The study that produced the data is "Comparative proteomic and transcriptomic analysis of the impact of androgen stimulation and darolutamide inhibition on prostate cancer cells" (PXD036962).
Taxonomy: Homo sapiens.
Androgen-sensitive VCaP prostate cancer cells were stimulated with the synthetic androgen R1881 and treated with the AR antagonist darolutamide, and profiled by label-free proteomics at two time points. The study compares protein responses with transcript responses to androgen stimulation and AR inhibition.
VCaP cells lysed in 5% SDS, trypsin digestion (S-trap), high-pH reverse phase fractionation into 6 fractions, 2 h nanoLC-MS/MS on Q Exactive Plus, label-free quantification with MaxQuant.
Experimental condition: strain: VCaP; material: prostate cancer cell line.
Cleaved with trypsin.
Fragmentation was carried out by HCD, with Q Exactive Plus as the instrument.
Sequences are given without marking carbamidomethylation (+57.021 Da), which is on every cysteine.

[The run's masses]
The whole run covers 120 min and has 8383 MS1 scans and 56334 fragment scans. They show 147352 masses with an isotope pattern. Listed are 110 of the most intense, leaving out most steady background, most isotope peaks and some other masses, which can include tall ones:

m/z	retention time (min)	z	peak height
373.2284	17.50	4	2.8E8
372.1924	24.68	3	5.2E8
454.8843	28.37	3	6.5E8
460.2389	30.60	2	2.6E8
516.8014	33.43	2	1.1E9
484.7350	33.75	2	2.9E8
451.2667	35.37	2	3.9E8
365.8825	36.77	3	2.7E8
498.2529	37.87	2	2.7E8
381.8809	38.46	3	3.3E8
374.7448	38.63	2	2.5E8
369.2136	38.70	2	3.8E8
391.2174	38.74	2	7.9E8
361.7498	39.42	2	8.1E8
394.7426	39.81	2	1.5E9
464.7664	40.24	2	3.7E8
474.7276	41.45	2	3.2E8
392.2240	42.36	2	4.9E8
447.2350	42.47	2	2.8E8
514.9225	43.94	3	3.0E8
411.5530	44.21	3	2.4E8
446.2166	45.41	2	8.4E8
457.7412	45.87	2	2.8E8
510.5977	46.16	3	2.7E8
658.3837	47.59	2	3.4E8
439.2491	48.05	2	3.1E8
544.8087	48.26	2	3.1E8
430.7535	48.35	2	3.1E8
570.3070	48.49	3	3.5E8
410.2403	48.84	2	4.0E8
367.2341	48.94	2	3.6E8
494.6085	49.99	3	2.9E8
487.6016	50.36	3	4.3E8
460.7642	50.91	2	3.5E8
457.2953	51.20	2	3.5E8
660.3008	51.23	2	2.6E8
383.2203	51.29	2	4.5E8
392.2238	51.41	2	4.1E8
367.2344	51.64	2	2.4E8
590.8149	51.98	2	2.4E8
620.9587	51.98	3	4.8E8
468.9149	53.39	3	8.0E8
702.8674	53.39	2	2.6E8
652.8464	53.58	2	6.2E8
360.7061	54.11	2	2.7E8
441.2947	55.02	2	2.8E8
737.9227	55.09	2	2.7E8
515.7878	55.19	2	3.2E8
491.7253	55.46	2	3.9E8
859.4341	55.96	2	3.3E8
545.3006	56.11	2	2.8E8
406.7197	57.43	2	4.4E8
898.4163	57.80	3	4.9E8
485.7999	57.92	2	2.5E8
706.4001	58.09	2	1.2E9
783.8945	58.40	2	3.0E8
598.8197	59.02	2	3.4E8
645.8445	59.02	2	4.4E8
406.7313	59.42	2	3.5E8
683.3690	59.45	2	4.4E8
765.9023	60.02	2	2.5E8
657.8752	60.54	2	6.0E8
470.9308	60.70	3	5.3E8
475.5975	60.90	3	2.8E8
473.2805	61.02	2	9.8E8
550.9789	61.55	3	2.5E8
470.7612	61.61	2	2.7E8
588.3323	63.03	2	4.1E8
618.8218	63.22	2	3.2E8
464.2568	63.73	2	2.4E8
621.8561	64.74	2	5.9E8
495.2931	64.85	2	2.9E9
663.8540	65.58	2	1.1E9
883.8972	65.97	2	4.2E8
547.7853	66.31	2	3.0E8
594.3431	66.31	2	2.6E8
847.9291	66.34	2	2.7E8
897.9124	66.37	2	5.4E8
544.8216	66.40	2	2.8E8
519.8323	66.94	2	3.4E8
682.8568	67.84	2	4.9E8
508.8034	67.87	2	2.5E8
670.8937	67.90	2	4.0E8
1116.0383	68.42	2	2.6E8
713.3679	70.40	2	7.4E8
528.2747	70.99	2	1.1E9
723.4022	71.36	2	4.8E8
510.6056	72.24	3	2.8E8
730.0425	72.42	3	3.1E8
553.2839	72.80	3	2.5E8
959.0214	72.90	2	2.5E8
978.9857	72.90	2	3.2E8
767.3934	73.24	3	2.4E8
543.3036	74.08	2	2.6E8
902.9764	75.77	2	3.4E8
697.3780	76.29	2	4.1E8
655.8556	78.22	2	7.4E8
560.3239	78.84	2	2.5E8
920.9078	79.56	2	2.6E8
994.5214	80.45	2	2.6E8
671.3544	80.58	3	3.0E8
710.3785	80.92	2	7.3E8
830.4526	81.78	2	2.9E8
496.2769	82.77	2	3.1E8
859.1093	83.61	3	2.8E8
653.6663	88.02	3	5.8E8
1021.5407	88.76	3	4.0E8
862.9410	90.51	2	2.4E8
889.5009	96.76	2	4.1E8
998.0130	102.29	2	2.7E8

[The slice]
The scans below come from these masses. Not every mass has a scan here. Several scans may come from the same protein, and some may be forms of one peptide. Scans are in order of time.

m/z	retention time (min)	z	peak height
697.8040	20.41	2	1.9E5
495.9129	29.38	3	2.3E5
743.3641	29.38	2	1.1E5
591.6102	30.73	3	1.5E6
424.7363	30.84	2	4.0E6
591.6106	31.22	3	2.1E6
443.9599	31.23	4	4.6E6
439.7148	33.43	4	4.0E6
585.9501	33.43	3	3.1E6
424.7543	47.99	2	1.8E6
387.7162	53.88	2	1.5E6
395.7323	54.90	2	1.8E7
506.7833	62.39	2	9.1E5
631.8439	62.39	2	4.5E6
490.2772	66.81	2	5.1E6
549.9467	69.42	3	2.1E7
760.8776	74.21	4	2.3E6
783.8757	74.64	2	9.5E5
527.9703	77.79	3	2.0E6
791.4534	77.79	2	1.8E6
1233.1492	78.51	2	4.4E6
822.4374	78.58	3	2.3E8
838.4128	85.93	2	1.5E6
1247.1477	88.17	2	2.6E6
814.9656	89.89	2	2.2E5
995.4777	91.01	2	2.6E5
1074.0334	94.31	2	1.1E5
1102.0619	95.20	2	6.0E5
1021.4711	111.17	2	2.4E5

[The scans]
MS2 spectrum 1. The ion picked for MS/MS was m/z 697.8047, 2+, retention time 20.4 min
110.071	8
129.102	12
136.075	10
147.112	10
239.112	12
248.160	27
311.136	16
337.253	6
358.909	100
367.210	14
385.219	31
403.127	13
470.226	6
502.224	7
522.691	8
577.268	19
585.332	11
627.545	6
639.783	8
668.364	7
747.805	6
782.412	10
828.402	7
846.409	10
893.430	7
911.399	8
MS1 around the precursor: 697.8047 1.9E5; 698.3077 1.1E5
Marked peaks: -
Candidate peptides: no confident match

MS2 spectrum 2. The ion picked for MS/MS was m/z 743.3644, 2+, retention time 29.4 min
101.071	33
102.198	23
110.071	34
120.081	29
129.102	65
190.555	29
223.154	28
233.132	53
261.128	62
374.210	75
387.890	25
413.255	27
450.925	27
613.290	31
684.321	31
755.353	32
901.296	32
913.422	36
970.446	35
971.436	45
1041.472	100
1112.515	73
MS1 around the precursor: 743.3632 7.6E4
Marked peaks:
- 684.32: y6
- 755.35: y7
- 913.42: y9
- 970.45: y10
- 1041.47: y11
- 1112.52: y12
- 261.13: b2
- 374.21: b3
- 233.13: a2
- 110.07: H immonium
Candidate peptides:
1) M(+15.99)LLAAGSAASGNNHR (0.99)
Protein: Transcription initiation factor TFIID subunit 1 (TAF1, P21675)

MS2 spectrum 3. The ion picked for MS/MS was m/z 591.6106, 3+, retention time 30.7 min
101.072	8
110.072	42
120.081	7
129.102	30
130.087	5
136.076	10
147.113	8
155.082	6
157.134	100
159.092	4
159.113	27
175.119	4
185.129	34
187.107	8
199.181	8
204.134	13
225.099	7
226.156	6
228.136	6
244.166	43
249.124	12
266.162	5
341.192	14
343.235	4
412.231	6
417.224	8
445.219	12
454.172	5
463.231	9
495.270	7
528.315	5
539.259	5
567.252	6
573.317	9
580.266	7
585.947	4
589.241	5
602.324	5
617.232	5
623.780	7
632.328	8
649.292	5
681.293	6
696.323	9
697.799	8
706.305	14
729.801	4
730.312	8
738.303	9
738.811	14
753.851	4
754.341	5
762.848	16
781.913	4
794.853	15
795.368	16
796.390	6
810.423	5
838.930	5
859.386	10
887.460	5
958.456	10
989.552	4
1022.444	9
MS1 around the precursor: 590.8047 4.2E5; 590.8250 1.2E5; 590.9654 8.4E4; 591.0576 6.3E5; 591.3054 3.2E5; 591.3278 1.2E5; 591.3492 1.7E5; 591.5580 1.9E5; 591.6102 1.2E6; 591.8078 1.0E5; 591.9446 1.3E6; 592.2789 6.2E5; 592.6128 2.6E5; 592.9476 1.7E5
Marked peaks:
- 147.11: y1
- 204.13: y2
- 341.19: y3
- 412.23: y4
- 696.32: y6
- 859.39: y7
- 1022.44: y8
- 580.27: y9^2
- 623.78: y10^2
- 738.30: y12^2
- 794.85: y13^2
- 185.13: b2
- 539.26: b9^2
- 681.29: b11^2
- 129.10: y1-18
- 130.09: y1-17
- 187.11: y2-17
- 495.27: y5-64
- 632.33: y6-64
- 958.46: y8-64
- 729.80: y12-17^2
- 762.85: y13-64^2
- 157.13: a2
- 225.10: int SH
- 228.14: int LN
- 110.07: H immonium
- 136.08: Y immonium
Candidate peptides:
1) ALLNN(+0.98)SHYYHM(+15.99)AHGK (0.80)
2) ALLN(+0.98)NSHYYHM(+15.99)AHGK (0.20)
Protein: Dihydrolipoyl dehydrogenase, mitochondrial (DLD, P09622)

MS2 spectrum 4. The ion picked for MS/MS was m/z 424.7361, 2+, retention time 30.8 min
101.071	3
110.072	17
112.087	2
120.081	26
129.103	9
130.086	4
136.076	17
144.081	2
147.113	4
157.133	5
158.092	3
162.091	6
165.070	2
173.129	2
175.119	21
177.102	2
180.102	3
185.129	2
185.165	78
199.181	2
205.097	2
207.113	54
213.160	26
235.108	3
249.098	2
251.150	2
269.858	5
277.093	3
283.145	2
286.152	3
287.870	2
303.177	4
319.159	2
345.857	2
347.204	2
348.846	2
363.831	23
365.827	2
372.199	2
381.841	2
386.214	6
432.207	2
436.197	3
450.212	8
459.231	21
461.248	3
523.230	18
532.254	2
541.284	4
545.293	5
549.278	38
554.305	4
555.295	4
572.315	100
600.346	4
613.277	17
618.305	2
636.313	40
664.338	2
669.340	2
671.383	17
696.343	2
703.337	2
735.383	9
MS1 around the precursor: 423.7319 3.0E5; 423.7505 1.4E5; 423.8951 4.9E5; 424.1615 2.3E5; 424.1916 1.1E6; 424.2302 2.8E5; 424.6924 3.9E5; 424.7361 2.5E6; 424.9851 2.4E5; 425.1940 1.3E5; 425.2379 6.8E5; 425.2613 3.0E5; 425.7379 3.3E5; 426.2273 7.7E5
Marked peaks:
- 175.12: y1
- 436.20: y3
- 523.23: y4
- 636.31: y5
- 735.38: y6
- 213.16: b2
- 158.09: y1-17
- 372.20: y3-64
- 459.23: y4-64
- 572.32: y5-64
- 618.31: y5-18
- 671.38: y6-64
- 185.17: a2
- 112.09: R-17 immonium
Candidate peptides:
1) IVLSNM(+15.99)R (0.98)
Protein: IQ motif and SEC7 domain-containing protein 1 (IQSEC1, Q6DN90)

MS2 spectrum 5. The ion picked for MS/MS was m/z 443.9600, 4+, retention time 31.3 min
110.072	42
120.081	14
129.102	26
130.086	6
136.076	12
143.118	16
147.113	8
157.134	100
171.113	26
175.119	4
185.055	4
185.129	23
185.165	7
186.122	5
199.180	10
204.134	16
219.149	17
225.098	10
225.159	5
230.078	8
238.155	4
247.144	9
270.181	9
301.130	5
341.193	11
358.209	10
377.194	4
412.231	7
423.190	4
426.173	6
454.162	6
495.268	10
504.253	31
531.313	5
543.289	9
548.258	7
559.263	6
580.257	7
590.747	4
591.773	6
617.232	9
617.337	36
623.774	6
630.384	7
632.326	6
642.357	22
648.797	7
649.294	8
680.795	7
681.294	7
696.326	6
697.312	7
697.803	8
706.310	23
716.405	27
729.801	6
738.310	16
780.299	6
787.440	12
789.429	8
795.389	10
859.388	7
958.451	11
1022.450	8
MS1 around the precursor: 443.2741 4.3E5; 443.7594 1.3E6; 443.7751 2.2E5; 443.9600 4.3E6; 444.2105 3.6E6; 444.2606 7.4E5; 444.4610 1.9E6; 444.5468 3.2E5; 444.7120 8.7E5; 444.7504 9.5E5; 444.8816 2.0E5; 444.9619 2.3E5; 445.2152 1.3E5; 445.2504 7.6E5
Marked peaks:
- 147.11: y1
- 204.13: y2
- 341.19: y3
- 412.23: y4
- 559.26: y5
- 696.33: y6
- 859.39: y7
- 1022.45: y8
- 580.26: y9^2
- 623.77: y10^2
- 680.80: y11^2
- 738.31: y12^2
- 185.13: b2
- 129.10: y1-18
- 130.09: y1-17
- 186.12: y2-18
- 495.27: y5-64
- 632.33: y6-64
- 795.39: y7-64
- 958.45: y8-64
- 548.26: y9-64^2
- 591.77: y10-64^2
- 648.80: y11-64^2
- 706.31: y12-64^2
- 729.80: y12-17^2
- 157.13: a2
- 110.07: H immonium
- 136.08: Y immonium
- 649.29: y11-64^2+i
- 681.29: y11^2+i
Candidate peptides:
1) ALLN(+0.98)NSHYYHM(+15.99)AHGK (0.70)
2) ALLNN(+0.98)SHYYHM(+15.99)AHGK (0.30)
Protein: Dihydrolipoyl dehydrogenase, mitochondrial (DLD, P09622)

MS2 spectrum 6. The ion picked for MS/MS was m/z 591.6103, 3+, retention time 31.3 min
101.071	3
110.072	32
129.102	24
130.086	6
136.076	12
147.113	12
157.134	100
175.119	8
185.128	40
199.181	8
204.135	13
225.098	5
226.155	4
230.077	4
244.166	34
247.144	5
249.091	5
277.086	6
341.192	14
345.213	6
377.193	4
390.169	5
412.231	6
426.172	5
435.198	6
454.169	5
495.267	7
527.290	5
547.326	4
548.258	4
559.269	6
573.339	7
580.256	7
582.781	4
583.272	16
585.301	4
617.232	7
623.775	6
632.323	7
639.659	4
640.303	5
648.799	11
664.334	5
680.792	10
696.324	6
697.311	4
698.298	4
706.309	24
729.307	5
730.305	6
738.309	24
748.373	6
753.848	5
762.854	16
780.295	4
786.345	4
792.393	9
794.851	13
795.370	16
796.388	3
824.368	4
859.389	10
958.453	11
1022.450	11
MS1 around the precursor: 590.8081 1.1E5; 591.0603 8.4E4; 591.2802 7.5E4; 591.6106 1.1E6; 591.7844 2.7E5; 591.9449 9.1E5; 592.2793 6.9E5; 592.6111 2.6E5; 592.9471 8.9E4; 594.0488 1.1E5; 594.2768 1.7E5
Marked peaks:
- 147.11: y1
- 204.14: y2
- 341.19: y3
- 412.23: y4
- 559.27: y5
- 696.32: y6
- 859.39: y7
- 1022.45: y8
- 580.26: y9^2
- 623.78: y10^2
- 680.79: y11^2
- 738.31: y12^2
- 794.85: y13^2
- 185.13: b2
- 129.10: y1-18
- 130.09: y1-17
- 495.27: y5-64
- 632.32: y6-64
- 958.45: y8-64
- 548.26: y9-64^2
- 648.80: y11-64^2
- 706.31: y12-64^2
- 729.31: y12-18^2
- 762.85: y13-64^2
- 786.35: y13-17^2
- 157.13: a2
- 225.10: int SH
- 230.08: int N(+0.98)N
- 454.17: int N(+0.98)NSH
- 110.07: H immonium
- 136.08: Y immonium
Candidate peptides:
1) ALLN(+0.98)NSHYYHM(+15.99)AHGK (0.80)
2) ALLNN(+0.98)SHYYHM(+15.99)AHGK (0.15)
Protein: Dihydrolipoyl dehydrogenase, mitochondrial (DLD, P09622)

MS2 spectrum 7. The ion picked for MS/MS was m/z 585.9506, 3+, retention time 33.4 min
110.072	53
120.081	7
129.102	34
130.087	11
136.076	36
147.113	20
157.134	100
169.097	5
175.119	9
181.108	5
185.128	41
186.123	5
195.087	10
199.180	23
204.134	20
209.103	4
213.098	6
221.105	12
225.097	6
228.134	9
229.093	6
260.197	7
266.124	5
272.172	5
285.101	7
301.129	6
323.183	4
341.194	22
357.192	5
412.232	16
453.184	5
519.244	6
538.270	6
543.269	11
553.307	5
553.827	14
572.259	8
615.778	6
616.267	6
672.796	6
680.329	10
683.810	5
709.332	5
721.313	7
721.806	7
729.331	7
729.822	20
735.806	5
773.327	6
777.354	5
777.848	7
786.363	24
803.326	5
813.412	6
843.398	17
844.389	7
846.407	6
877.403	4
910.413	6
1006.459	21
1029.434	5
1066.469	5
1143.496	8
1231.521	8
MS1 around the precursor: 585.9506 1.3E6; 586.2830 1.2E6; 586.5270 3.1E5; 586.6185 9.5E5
Marked peaks:
- 147.11: y1
- 204.13: y2
- 341.19: y3
- 412.23: y4
- 543.27: y5
- 680.33: y6
- 843.40: y7
- 1006.46: y8
- 1143.50: y9
- 572.26: y9^2
- 615.78: y10^2
- 672.80: y11^2
- 729.82: y12^2
- 786.36: y13^2
- 185.13: b2
- 129.10: y1-18
- 130.09: y1-17
- 186.12: y2-18
- 323.18: y3-18
- 721.31: y12-17^2
- 777.35: y13-18^2
- 777.85: y13-17^2
- 157.13: a2
- 181.11: int AH-28
- 195.09: int HG
- 209.10: int AH
- 225.10: int SH
- 228.13: int LN
- 229.09: int NN
- 266.12: int AHG
- 301.13: int HY
- 453.18: int NNSH
- 110.07: H immonium
- 136.08: Y immonium
Candidate peptides:
1) ALLNNSHYYHMAHGK (0.99)
Protein: Dihydrolipoyl dehydrogenase, mitochondrial (DLD, P09622)

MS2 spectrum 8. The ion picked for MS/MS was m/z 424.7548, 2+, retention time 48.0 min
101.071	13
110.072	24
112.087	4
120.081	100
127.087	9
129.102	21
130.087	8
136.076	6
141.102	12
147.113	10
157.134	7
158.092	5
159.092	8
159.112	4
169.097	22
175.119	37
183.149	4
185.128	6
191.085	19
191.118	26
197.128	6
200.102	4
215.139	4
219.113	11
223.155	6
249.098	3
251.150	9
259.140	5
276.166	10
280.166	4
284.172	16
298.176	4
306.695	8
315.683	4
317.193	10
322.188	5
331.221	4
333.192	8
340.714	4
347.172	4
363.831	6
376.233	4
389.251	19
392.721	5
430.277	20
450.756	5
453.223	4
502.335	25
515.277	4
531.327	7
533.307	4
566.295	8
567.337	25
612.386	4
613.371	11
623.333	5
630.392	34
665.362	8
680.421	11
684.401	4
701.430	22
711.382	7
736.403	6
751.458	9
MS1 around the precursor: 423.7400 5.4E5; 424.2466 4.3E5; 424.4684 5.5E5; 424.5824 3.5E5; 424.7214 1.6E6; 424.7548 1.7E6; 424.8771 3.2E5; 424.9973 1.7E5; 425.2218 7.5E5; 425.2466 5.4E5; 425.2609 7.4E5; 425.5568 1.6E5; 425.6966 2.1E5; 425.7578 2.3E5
Marked peaks:
- 175.12: y1
- 276.17: y2
- 389.25: y3
- 502.34: y4
- 630.39: y5
- 701.43: y6
- 219.11: b2
- 347.17: b3
- 158.09: y1-17
- 259.14: y2-17
- 612.39: y5-18
- 613.37: y5-17
- 306.70: y5-18^2
- 684.40: y6-17
- 191.12: a2
- 197.13: int LT-18
- 200.10: int AQ
- 215.14: int LT
- 101.07: Q immonium
- 112.09: R-17 immonium
- 120.08: F immonium
Candidate peptides:
1) FAQILTR (0.99)
Protein: von Willebrand factor A domain-containing protein 8 (VWA8, A3KMH1)

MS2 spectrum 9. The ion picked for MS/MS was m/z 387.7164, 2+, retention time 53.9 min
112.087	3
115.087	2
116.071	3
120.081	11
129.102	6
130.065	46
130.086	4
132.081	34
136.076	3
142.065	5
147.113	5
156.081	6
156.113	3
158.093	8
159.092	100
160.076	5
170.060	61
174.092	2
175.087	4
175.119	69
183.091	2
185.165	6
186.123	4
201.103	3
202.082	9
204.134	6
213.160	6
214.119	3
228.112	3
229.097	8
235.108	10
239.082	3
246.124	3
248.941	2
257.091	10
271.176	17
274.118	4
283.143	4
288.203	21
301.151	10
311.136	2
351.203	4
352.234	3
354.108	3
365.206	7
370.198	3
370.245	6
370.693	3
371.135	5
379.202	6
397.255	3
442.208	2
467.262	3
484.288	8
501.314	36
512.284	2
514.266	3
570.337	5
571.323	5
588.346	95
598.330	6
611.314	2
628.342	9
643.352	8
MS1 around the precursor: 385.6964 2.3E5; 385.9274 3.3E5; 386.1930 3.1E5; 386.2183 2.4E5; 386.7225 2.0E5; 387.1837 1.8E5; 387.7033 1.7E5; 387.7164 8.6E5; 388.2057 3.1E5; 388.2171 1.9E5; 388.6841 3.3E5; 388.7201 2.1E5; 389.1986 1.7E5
Marked peaks: -
Candidate peptides: unidentified

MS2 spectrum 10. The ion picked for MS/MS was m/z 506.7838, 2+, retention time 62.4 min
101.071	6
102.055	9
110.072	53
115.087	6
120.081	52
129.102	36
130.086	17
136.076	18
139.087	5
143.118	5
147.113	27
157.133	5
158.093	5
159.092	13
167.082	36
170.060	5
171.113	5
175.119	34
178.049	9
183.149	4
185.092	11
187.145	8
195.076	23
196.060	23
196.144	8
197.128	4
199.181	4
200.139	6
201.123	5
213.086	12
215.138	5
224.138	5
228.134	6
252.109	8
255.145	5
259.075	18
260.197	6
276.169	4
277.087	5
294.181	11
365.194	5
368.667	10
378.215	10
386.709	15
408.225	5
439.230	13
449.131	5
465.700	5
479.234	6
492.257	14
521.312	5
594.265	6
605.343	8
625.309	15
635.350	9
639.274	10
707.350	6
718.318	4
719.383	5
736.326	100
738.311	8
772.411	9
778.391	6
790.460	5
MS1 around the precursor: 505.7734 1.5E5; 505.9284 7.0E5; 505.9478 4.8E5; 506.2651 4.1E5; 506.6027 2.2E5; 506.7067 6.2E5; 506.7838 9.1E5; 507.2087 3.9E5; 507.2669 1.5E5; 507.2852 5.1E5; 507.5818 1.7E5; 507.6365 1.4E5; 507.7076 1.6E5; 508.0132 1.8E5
Marked peaks:
- 147.11: y1
- 294.18: y2
- 408.23: y3
- 521.31: y4
- 635.35: y5
- 772.41: y6
- 386.71: y6^2
- 378.22: b3
- 492.26: b4
- 605.34: b5
- 719.38: b6
- 129.10: y1-18
- 130.09: y1-17
- 276.17: y2-18
- 365.19: int HNL
- 479.23: int HNLN
- 110.07: H immonium
- 120.08: F immonium
Candidate peptides:
1) (+27.99)-LVHNLNFK (0.85)
Protein: N-sulphoglucosamine sulphohydrolase (SGSH, P51688)

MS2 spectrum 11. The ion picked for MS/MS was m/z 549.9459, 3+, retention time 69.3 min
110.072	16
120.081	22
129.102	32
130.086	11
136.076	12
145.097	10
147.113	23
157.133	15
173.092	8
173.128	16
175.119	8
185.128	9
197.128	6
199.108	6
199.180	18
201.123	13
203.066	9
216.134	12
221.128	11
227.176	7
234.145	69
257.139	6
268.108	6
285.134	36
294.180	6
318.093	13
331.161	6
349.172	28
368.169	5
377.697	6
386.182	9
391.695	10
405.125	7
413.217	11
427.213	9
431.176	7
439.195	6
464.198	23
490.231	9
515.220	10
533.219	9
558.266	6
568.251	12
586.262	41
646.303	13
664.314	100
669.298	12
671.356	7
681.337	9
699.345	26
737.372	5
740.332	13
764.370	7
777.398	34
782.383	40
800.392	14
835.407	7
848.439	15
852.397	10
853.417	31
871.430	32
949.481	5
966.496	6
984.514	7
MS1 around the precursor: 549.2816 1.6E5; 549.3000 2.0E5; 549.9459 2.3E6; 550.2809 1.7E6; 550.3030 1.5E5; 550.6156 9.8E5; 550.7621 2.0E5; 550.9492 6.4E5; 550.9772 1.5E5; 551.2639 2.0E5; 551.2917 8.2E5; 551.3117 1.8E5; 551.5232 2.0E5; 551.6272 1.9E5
Marked peaks:
- 147.11: y1
- 234.15: y2
- 349.17: y3
- 464.20: y4
- 664.31: y6
- 777.40: y7
- 848.44: y8
- 949.48: y9
- 285.13: b2
- 386.18: b3
- 515.22: b4
- 586.26: b5
- 699.35: b6
- 800.39: b7
- 871.43: b8
- 984.51: b9
- 129.10: y1-18
- 130.09: y1-17
- 216.13: y2-18
- 331.16: y3-18
- 533.22: y5-18
- 646.30: y6-18
- 368.17: b3-18
- 568.25: b5-18
- 681.34: b6-18
- 782.38: b7-18
- 391.70: b7-18^2
- 853.42: b8-18
- 427.21: b8-18^2
- 966.50: b9-18
- 257.14: a2
- 558.27: a5
- 145.10: int TA-28
- 157.13: int AL-28
- 173.09: int TA
- 173.13: int LS-28
- 185.13: int AL
- 199.18: int LL-28
- 201.12: int LS
- 203.07: int SD
- 227.18: int LL
- 318.09: int SDD
- 405.13: int SDDS
- 431.18: int LSDD
- 439.20: int HTEA
- 110.07: H immonium
- 120.08: F immonium
Candidate peptides:
1) FHTEALTALLSDDSK (0.99)
Protein: Eukaryotic peptide chain release factor subunit 1 (ETF1, P62495)

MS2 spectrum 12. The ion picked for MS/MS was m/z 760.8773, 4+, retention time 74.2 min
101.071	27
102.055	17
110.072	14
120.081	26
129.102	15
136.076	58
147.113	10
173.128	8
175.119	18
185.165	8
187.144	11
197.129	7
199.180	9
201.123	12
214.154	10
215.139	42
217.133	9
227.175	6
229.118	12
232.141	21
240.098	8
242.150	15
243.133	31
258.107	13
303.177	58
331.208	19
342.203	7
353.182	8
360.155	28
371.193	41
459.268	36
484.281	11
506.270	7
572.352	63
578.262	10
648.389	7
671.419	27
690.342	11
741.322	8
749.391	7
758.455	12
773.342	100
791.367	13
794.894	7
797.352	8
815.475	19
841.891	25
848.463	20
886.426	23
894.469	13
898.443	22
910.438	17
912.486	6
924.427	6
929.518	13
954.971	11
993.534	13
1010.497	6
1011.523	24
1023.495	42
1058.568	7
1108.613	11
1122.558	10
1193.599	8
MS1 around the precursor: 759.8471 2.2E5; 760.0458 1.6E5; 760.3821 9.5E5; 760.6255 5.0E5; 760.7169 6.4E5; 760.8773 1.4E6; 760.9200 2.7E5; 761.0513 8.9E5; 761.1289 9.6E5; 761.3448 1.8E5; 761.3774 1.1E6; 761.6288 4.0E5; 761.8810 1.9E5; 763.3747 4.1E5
Marked peaks:
- 175.12: y1
- 232.14: y2
- 331.21: y3
- 459.27: y4
- 572.35: y5
- 671.42: y6
- 758.46: y7
- 815.48: y8
- 929.52: y9
- 1058.57: y10
- 749.39: b7
- 848.46: b8
- 1011.52: b9
- 506.27: b9^2
- 794.89: b14^2
- 912.49: y9-17
- 360.16: int PFD
- 578.26: int PFDFA
- 741.32: int PFDFAY
- 101.07: Q immonium
- 102.06: E immonium
- 110.07: H immonium
- 120.08: F immonium
- 136.08: Y immonium
Candidate peptides:
1) KHVGPETVYPFDFAYTEENGSVLQVGR selected as M+1 (0.99)
Protein: N-sulphoglucosamine sulphohydrolase (SGSH, P51688)

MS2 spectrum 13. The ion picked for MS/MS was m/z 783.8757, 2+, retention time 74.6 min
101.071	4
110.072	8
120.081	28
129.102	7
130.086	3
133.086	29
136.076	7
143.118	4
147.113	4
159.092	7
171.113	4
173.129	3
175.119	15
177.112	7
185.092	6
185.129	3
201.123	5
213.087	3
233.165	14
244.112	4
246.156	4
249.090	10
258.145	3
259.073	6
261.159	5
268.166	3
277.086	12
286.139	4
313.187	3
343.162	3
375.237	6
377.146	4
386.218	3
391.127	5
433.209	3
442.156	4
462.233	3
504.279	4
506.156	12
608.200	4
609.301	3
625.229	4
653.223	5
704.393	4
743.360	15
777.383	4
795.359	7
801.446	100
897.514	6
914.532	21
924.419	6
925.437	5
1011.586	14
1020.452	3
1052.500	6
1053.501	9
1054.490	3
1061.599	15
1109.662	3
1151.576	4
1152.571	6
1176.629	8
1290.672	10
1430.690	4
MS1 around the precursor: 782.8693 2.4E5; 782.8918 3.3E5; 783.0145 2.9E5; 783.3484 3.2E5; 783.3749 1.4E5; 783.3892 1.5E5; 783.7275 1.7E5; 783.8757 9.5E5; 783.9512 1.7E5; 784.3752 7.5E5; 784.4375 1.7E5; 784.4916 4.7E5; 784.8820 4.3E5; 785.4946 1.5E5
Marked peaks:
- 175.12: y1
- 375.24: y3
- 504.28: y4
- 704.39: y6
- 801.45: y7
- 914.53: y8
- 1061.60: y9
- 1176.63: y10
- 1290.67: y11
- 277.09: b2
- 391.13: b3
- 506.16: b4
- 653.22: b5
- 897.51: y8-17
- 213.09: b2-64
- 259.07: b2-18
- 442.16: b4-64
- 249.09: a2
- 625.23: a5
- 173.13: int SL-28
- 185.09: int PS
- 201.12: int SL
- 233.17: int FL-28
- 261.16: int FL
- 377.15: int NDF
- 120.08: F immonium
Candidate peptides:
1) M(+15.99)ENDFLPSLELSR (0.99)
Protein: Inositol polyphosphate 5-phosphatase OCRL (OCRL, Q01968)

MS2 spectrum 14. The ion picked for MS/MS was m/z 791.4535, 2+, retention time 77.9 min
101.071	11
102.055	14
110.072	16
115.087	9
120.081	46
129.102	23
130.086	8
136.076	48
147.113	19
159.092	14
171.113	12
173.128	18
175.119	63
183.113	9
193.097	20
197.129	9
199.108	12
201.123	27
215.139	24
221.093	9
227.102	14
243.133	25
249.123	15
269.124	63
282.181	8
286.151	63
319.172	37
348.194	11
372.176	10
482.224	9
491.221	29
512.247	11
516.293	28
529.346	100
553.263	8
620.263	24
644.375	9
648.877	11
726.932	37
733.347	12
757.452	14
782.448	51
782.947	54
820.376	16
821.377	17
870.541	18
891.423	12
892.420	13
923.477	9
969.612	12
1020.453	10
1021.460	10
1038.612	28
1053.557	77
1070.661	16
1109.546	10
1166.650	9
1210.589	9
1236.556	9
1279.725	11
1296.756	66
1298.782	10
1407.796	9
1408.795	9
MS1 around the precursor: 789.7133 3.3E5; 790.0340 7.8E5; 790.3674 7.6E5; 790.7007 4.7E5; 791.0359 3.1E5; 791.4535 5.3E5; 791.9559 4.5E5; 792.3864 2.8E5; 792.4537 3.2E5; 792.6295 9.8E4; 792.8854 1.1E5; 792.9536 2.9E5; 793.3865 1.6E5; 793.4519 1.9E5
Marked peaks:
- 175.12: y1
- 529.35: y4
- 644.38: y5
- 757.45: y6
- 870.54: y7
- 969.61: y8
- 1070.66: y9
- 1296.76: y11
- 648.88: y11^2
- 726.93: y12^2
- 286.15: b2
- 512.25: b4
- 1053.56: b9
- 1166.65: b10
- 1279.73: b11
- 1407.80: b12
- 269.12: b2-17
- 102.06: a1
- 782.45: precursor-18^2
- 782.95: precursor-17^2
- 173.13: int TV-28
- 183.11: int TV-18
- 199.11: int PE-28
- 201.12: int TV
- 227.10: int PE
- 101.07: Q immonium
- 1408.80: b12+i
Candidate peptides:
1) ERPETVLIDLIQR (0.99)
Protein: Serine/threonine-protein kinase TAO1 (TAOK1, Q7L7X3)

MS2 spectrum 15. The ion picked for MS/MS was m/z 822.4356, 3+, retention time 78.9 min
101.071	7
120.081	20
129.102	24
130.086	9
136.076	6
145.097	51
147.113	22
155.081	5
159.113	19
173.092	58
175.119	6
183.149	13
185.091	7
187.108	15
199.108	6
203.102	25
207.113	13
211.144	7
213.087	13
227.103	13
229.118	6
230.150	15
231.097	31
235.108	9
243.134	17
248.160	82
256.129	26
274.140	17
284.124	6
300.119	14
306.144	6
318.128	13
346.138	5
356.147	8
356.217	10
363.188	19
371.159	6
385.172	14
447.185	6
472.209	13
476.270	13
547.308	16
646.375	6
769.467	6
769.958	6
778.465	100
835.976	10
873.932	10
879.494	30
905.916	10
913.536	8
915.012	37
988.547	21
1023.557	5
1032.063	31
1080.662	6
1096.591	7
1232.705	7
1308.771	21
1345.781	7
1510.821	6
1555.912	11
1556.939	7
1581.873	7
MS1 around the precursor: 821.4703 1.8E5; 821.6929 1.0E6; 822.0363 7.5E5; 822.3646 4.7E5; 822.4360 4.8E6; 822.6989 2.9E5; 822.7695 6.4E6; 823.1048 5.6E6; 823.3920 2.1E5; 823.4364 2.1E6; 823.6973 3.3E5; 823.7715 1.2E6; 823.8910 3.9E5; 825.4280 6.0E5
Marked peaks:
- 147.11: y1
- 248.16: y2
- 363.19: y3
- 476.27: y4
- 547.31: y5
- 646.38: y6
- 913.54: y9
- 1232.71: y11
- 1345.78: y12
- 1555.91: y14
- 778.47: y14^2
- 835.98: y15^2
- 879.49: y16^2
- 915.01: y17^2
- 988.55: y18^2
- 1032.06: y19^2
- 1096.59: y20^2
- 173.09: b2
- 274.14: b3
- 129.10: y1-18
- 130.09: y1-17
- 230.15: y2-18
- 769.96: y14-17^2
- 1023.56: y19-17^2
- 155.08: b2-18
- 256.13: b3-18
- 385.17: b4-18
- 472.21: b5-18
- 145.10: a2
- 183.15: int PI-28
- 185.09: int DP-28
- 203.10: int TE-28
- 207.11: int SF-28
- 211.14: int PI
- 213.09: int DP
- 229.12: int LD
- 231.10: int TE
- 235.11: int SF
- 300.12: int SDP
- 306.14: int SFA
- 318.13: int TES
- 371.16: int ASDP
- 120.08: F immonium
- 136.08: Y immonium
Candidate peptides:
1) TATESFASDPILYRPVAVALDTK (0.99)
Protein: Pyruvate kinase PKM (PKM, P14618)

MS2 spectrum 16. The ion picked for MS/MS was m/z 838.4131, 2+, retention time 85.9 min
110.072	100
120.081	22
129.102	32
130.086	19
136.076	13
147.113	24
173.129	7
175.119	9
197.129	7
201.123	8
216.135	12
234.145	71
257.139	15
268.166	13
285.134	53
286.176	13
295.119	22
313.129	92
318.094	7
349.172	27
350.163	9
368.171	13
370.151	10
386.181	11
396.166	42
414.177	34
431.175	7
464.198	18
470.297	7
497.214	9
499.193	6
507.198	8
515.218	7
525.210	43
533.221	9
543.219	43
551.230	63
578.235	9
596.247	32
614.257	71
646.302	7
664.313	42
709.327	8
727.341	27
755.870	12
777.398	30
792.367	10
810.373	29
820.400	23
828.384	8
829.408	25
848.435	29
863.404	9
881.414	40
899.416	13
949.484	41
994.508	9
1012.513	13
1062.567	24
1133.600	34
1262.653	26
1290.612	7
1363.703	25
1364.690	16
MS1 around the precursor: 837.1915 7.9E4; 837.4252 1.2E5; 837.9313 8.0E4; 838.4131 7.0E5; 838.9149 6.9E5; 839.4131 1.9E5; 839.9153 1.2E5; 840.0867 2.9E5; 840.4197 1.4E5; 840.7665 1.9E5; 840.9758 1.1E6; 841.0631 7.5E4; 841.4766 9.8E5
Compared with scan 11, this peptide measures about 28.00 Da heavier. The peaks in common include that scan's y1, y2, y3, y4, y6, y7, y8 and y9. Moved by the same mass: scan 11's b2 to 313.13, b3 to 414.18, b4 to 543.22, b5 to 614.26, b6 to 727.34.
Marked peaks:
- 147.11: y1
- 234.15: y2
- 349.17: y3
- 464.20: y4
- 551.23: y5
- 664.31: y6
- 777.40: y7
- 848.44: y8
- 949.48: y9
- 1062.57: y10
- 1133.60: y11
- 1262.65: y12
- 1363.70: y13
- 313.13: b2
- 414.18: b3
- 543.22: b4
- 614.26: b5
- 727.34: b6
- 828.38: b7
- 1012.51: b9
- 129.10: y1-18
- 130.09: y1-17
- 216.14: y2-18
- 533.22: y5-18
- 646.30: y6-18
- 295.12: b2-18
- 396.17: b3-18
- 525.21: b4-18
- 596.25: b5-18
- 709.33: b6-18
- 810.37: b7-18
- 881.41: b8-18
- 994.51: b9-18
- 285.13: a2
- 386.18: a3
- 829.41: precursor-18^2
- 173.13: int LS-28
- 201.12: int LS
- 268.17: int ALT-18
- 286.18: int ALT
- 318.09: int SDD
- 431.18: int LSDD
- 110.07: H immonium
- 120.08: F immonium
Candidate peptides:
1) (+27.99)-FHTEALTALLSDDSK (0.90)
Protein: Eukaryotic peptide chain release factor subunit 1 (ETF1, P62495)

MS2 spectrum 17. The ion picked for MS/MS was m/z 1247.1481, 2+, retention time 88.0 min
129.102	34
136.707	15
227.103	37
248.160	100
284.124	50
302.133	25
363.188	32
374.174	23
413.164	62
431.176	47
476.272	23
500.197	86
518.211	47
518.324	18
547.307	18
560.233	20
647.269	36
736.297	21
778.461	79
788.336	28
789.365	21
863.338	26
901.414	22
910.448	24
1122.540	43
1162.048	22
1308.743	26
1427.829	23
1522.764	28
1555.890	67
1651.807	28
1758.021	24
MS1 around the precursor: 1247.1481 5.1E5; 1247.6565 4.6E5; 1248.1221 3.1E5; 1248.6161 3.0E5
Marked peaks:
- 248.16: y2
- 363.19: y3
- 476.27: y4
- 547.31: y5
- 1555.89: y14
- 778.46: y14^2
- 302.13: b3
- 431.18: b4
- 518.21: b5
- 129.10: y1-18
- 284.12: b3-18
- 413.16: b4-18
- 500.20: b5-18
- 647.27: b6-18
Candidate peptides:
1) (+27.99)-TATESFASDPILYRPVAVALDTK (0.40)
Protein: Pyruvate kinase PKM (PKM, P14618), if the peptide is right

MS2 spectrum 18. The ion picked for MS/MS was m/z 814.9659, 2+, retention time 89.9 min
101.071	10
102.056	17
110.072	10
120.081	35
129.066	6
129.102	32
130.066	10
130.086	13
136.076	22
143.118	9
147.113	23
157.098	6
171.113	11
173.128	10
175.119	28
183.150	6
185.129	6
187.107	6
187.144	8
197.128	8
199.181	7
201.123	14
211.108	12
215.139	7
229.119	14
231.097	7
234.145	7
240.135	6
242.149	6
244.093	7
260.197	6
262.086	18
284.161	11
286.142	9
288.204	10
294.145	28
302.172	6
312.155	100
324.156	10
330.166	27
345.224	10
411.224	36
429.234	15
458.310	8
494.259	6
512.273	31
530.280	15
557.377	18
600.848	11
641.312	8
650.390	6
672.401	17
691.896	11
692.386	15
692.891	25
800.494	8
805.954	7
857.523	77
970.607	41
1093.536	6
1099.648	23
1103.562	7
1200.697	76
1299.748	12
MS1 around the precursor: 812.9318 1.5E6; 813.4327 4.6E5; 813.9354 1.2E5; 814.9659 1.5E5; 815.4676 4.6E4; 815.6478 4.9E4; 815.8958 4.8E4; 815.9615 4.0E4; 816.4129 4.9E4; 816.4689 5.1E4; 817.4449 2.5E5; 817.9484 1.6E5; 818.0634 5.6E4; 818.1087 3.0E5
Marked peaks:
- 175.12: y1
- 288.20: y2
- 345.22: y3
- 458.31: y4
- 557.38: y5
- 672.40: y6
- 800.49: y7
- 857.52: y8
- 970.61: y9
- 1099.65: y10
- 1200.70: y11
- 600.85: y11^2
- 1299.75: y12
- 650.39: y12^2
- 229.12: b2
- 330.17: b3
- 429.23: b4
- 530.28: b5
- 691.90: y13-18^2
- 692.39: y13-17^2
- 211.11: b2-18
- 312.16: b3-18
- 411.22: b4-18
- 512.27: b5-18
- 641.31: b6-18
- 201.12: a2
- 302.17: a3
- 805.95: precursor-18^2
- 143.12: int IG-28
- 171.11: int IG
- 231.10: int TE
- 102.06: E immonium
- 692.89: y13-17^2+i
Candidate peptides:
1) (+27.99)-VTTVTEIGKDVIGLR (0.90)
Protein: Coatomer subunit alpha (COPA, P53621)

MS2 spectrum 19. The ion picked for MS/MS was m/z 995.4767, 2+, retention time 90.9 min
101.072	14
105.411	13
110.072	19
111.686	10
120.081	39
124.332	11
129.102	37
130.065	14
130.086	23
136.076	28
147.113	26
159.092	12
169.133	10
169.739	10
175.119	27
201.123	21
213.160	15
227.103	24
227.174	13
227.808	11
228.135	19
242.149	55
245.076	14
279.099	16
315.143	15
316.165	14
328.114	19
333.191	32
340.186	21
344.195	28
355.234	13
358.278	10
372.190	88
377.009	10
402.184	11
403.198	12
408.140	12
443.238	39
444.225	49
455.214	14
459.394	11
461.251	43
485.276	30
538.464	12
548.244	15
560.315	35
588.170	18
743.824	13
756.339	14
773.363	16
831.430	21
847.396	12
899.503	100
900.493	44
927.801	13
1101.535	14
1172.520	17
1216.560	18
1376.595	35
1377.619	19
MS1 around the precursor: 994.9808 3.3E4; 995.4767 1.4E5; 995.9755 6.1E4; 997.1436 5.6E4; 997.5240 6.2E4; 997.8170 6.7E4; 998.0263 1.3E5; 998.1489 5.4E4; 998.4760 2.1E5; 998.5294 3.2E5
Marked peaks: -
Candidate peptides: none found

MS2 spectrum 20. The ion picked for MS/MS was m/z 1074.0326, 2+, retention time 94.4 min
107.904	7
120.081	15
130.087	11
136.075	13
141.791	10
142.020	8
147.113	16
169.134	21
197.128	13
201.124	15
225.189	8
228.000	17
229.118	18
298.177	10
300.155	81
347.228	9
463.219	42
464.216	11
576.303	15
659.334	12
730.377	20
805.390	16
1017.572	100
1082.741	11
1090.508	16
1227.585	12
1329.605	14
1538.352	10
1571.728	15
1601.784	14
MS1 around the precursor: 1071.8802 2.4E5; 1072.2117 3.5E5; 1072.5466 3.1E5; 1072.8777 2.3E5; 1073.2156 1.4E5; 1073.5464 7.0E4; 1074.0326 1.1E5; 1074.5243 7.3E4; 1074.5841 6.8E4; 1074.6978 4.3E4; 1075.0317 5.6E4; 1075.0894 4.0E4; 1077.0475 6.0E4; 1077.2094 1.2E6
Marked peaks:
- 147.11: y1
- 347.23: y3
- 805.39: y7
- 1227.59: y11
- 229.12: b2
- 300.16: b3
- 463.22: b4
- 576.30: b5
- 130.09: y1-17
- 659.33: b6-18
- 730.38: b7-18
- 201.12: a2
- 136.08: Y immonium
Candidate peptides:
1) (+27.99)-SLAYLTAATHGLDEEAESLK (0.40)
Protein: Coatomer subunit alpha (COPA, P53621), if the peptide is right

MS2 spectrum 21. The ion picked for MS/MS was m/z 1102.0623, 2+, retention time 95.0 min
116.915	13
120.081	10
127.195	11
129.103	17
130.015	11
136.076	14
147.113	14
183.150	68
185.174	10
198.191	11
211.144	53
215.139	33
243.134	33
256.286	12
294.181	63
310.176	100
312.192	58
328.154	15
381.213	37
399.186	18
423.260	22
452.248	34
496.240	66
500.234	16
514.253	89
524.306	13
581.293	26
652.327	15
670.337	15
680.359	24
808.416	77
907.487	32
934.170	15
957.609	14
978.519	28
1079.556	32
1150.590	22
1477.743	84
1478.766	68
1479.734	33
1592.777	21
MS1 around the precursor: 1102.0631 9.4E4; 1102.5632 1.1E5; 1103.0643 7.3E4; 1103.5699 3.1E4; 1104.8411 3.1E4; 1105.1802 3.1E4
Marked peaks:
- 147.11: y1
- 294.18: y2
- 381.21: y3
- 452.25: y4
- 581.29: y5
- 680.36: y6
- 808.42: y8
- 907.49: y9
- 978.52: y10
- 1079.56: y11
- 1150.59: y12
- 1477.74: y15
- 1592.78: y16
- 310.18: b3
- 423.26: b4
- 524.31: b5
- 129.10: y1-18
- 183.15: int PI-28
- 211.14: int PI
- 215.14: int IT
- 312.19: int PIT
- 399.19: int PTEA
- 500.23: int PTEAT
- 514.25: int PITSD
- 120.08: F immonium
Candidate peptides:
1) (+27.99)-LAPITSDPTEATAVGAVEASFK (0.90)
Protein: Pyruvate kinase PKM (PKM, P14618)

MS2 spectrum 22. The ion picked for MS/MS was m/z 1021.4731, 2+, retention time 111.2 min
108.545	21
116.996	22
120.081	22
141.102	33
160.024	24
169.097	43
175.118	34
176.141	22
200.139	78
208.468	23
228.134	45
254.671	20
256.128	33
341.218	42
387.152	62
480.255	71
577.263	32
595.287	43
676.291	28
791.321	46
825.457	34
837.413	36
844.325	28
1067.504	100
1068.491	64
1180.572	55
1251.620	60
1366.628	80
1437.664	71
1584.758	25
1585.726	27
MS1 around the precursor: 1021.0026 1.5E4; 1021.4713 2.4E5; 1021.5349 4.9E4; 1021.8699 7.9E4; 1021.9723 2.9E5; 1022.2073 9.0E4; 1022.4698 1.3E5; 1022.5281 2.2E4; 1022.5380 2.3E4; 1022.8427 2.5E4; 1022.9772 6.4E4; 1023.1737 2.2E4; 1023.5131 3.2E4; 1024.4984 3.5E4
Marked peaks:
- 175.12: y1
- 480.26: y4
- 595.29: y5
- 837.41: y7
- 1067.50: y9
- 1180.57: y10
- 1251.62: y11
- 1366.63: y12
- 1437.66: y13
- 1584.76: y14
- 169.10: b2
- 256.13: b3
- 676.29: b7
- 791.32: b8
- 577.26: y5-18
- 141.10: a2
- 228.13: a3
- 387.15: int PSSD
- 120.08: F immonium
Candidate peptides:
1) APSSDFADAITELEDAFSR (0.99)
Protein: IQ motif and SEC7 domain-containing protein 1 (IQSEC1, Q6DN90)

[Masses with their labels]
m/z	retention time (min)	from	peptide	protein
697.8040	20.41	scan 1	unlabelled	-
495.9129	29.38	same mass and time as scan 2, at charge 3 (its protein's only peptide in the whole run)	M(+15.99)LLAAGSAASGNNHR	TAF1 (rests on one peptide)
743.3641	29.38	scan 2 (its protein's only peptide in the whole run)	M(+15.99)LLAAGSAASGNNHR	TAF1 (rests on one peptide)
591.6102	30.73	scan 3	ALLNN(+0.98)SHYYHM(+15.99)AHGK (site uncertain)	DLD
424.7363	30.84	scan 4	IVLSNM(+15.99)R	IQSEC1
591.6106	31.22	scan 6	ALLN(+0.98)NSHYYHM(+15.99)AHGK (site uncertain)	DLD
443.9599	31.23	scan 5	ALLN(+0.98)NSHYYHM(+15.99)AHGK (site uncertain)	DLD
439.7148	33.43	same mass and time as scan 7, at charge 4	ALLNNSHYYHMAHGK	DLD
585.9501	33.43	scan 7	ALLNNSHYYHMAHGK	DLD
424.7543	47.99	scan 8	FAQILTR	VWA8
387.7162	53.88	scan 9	unlabelled	-
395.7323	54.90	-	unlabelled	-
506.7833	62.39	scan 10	(+27.99)-LVHNLNFK	SGSH
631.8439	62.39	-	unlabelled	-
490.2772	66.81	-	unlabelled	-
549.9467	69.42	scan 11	FHTEALTALLSDDSK	ETF1
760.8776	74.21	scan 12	KHVGPETVYPFDFAYTEENGSVLQVGR selected as M+1	SGSH
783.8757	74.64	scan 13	M(+15.99)ENDFLPSLELSR	OCRL
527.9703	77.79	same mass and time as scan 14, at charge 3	ERPETVLIDLIQR	TAOK1
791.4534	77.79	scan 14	ERPETVLIDLIQR	TAOK1
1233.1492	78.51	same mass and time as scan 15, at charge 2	TATESFASDPILYRPVAVALDTK	PKM
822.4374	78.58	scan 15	TATESFASDPILYRPVAVALDTK	PKM
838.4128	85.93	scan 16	(+27.99)-FHTEALTALLSDDSK	ETF1
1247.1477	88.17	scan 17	(+27.99)-TATESFASDPILYRPVAVALDTK (only a guess)	PKM, if the peptide is right
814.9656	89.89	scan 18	(+27.99)-VTTVTEIGKDVIGLR	COPA
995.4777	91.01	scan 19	unlabelled	-
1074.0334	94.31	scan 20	(+27.99)-SLAYLTAATHGLDEEAESLK (only a guess)	COPA, if the peptide is right
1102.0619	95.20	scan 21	(+27.99)-LAPITSDPTEATAVGAVEASFK	PKM
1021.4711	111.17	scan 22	APSSDFADAITELEDAFSR	IQSEC1

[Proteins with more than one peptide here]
- Scans 4 and 22: 2 peptides of IQ motif and SEC7 domain-containing protein 1 (IQSEC1, Q6DN90). These scans cover residues 170-176 and 227-245 of its 963 residues.
- Scans 10 and 12: 2 peptides of N-sulphoglucosamine sulphohydrolase (SGSH, P51688). These scans cover residues 124-150 and 386-393 of its 502 residues.
- Scans 15 and 21: 2 peptides of Pyruvate kinase PKM (PKM, P14618). These scans cover residues 93-115 and 401-422 of its 531 residues. Scan 17 may belong here too.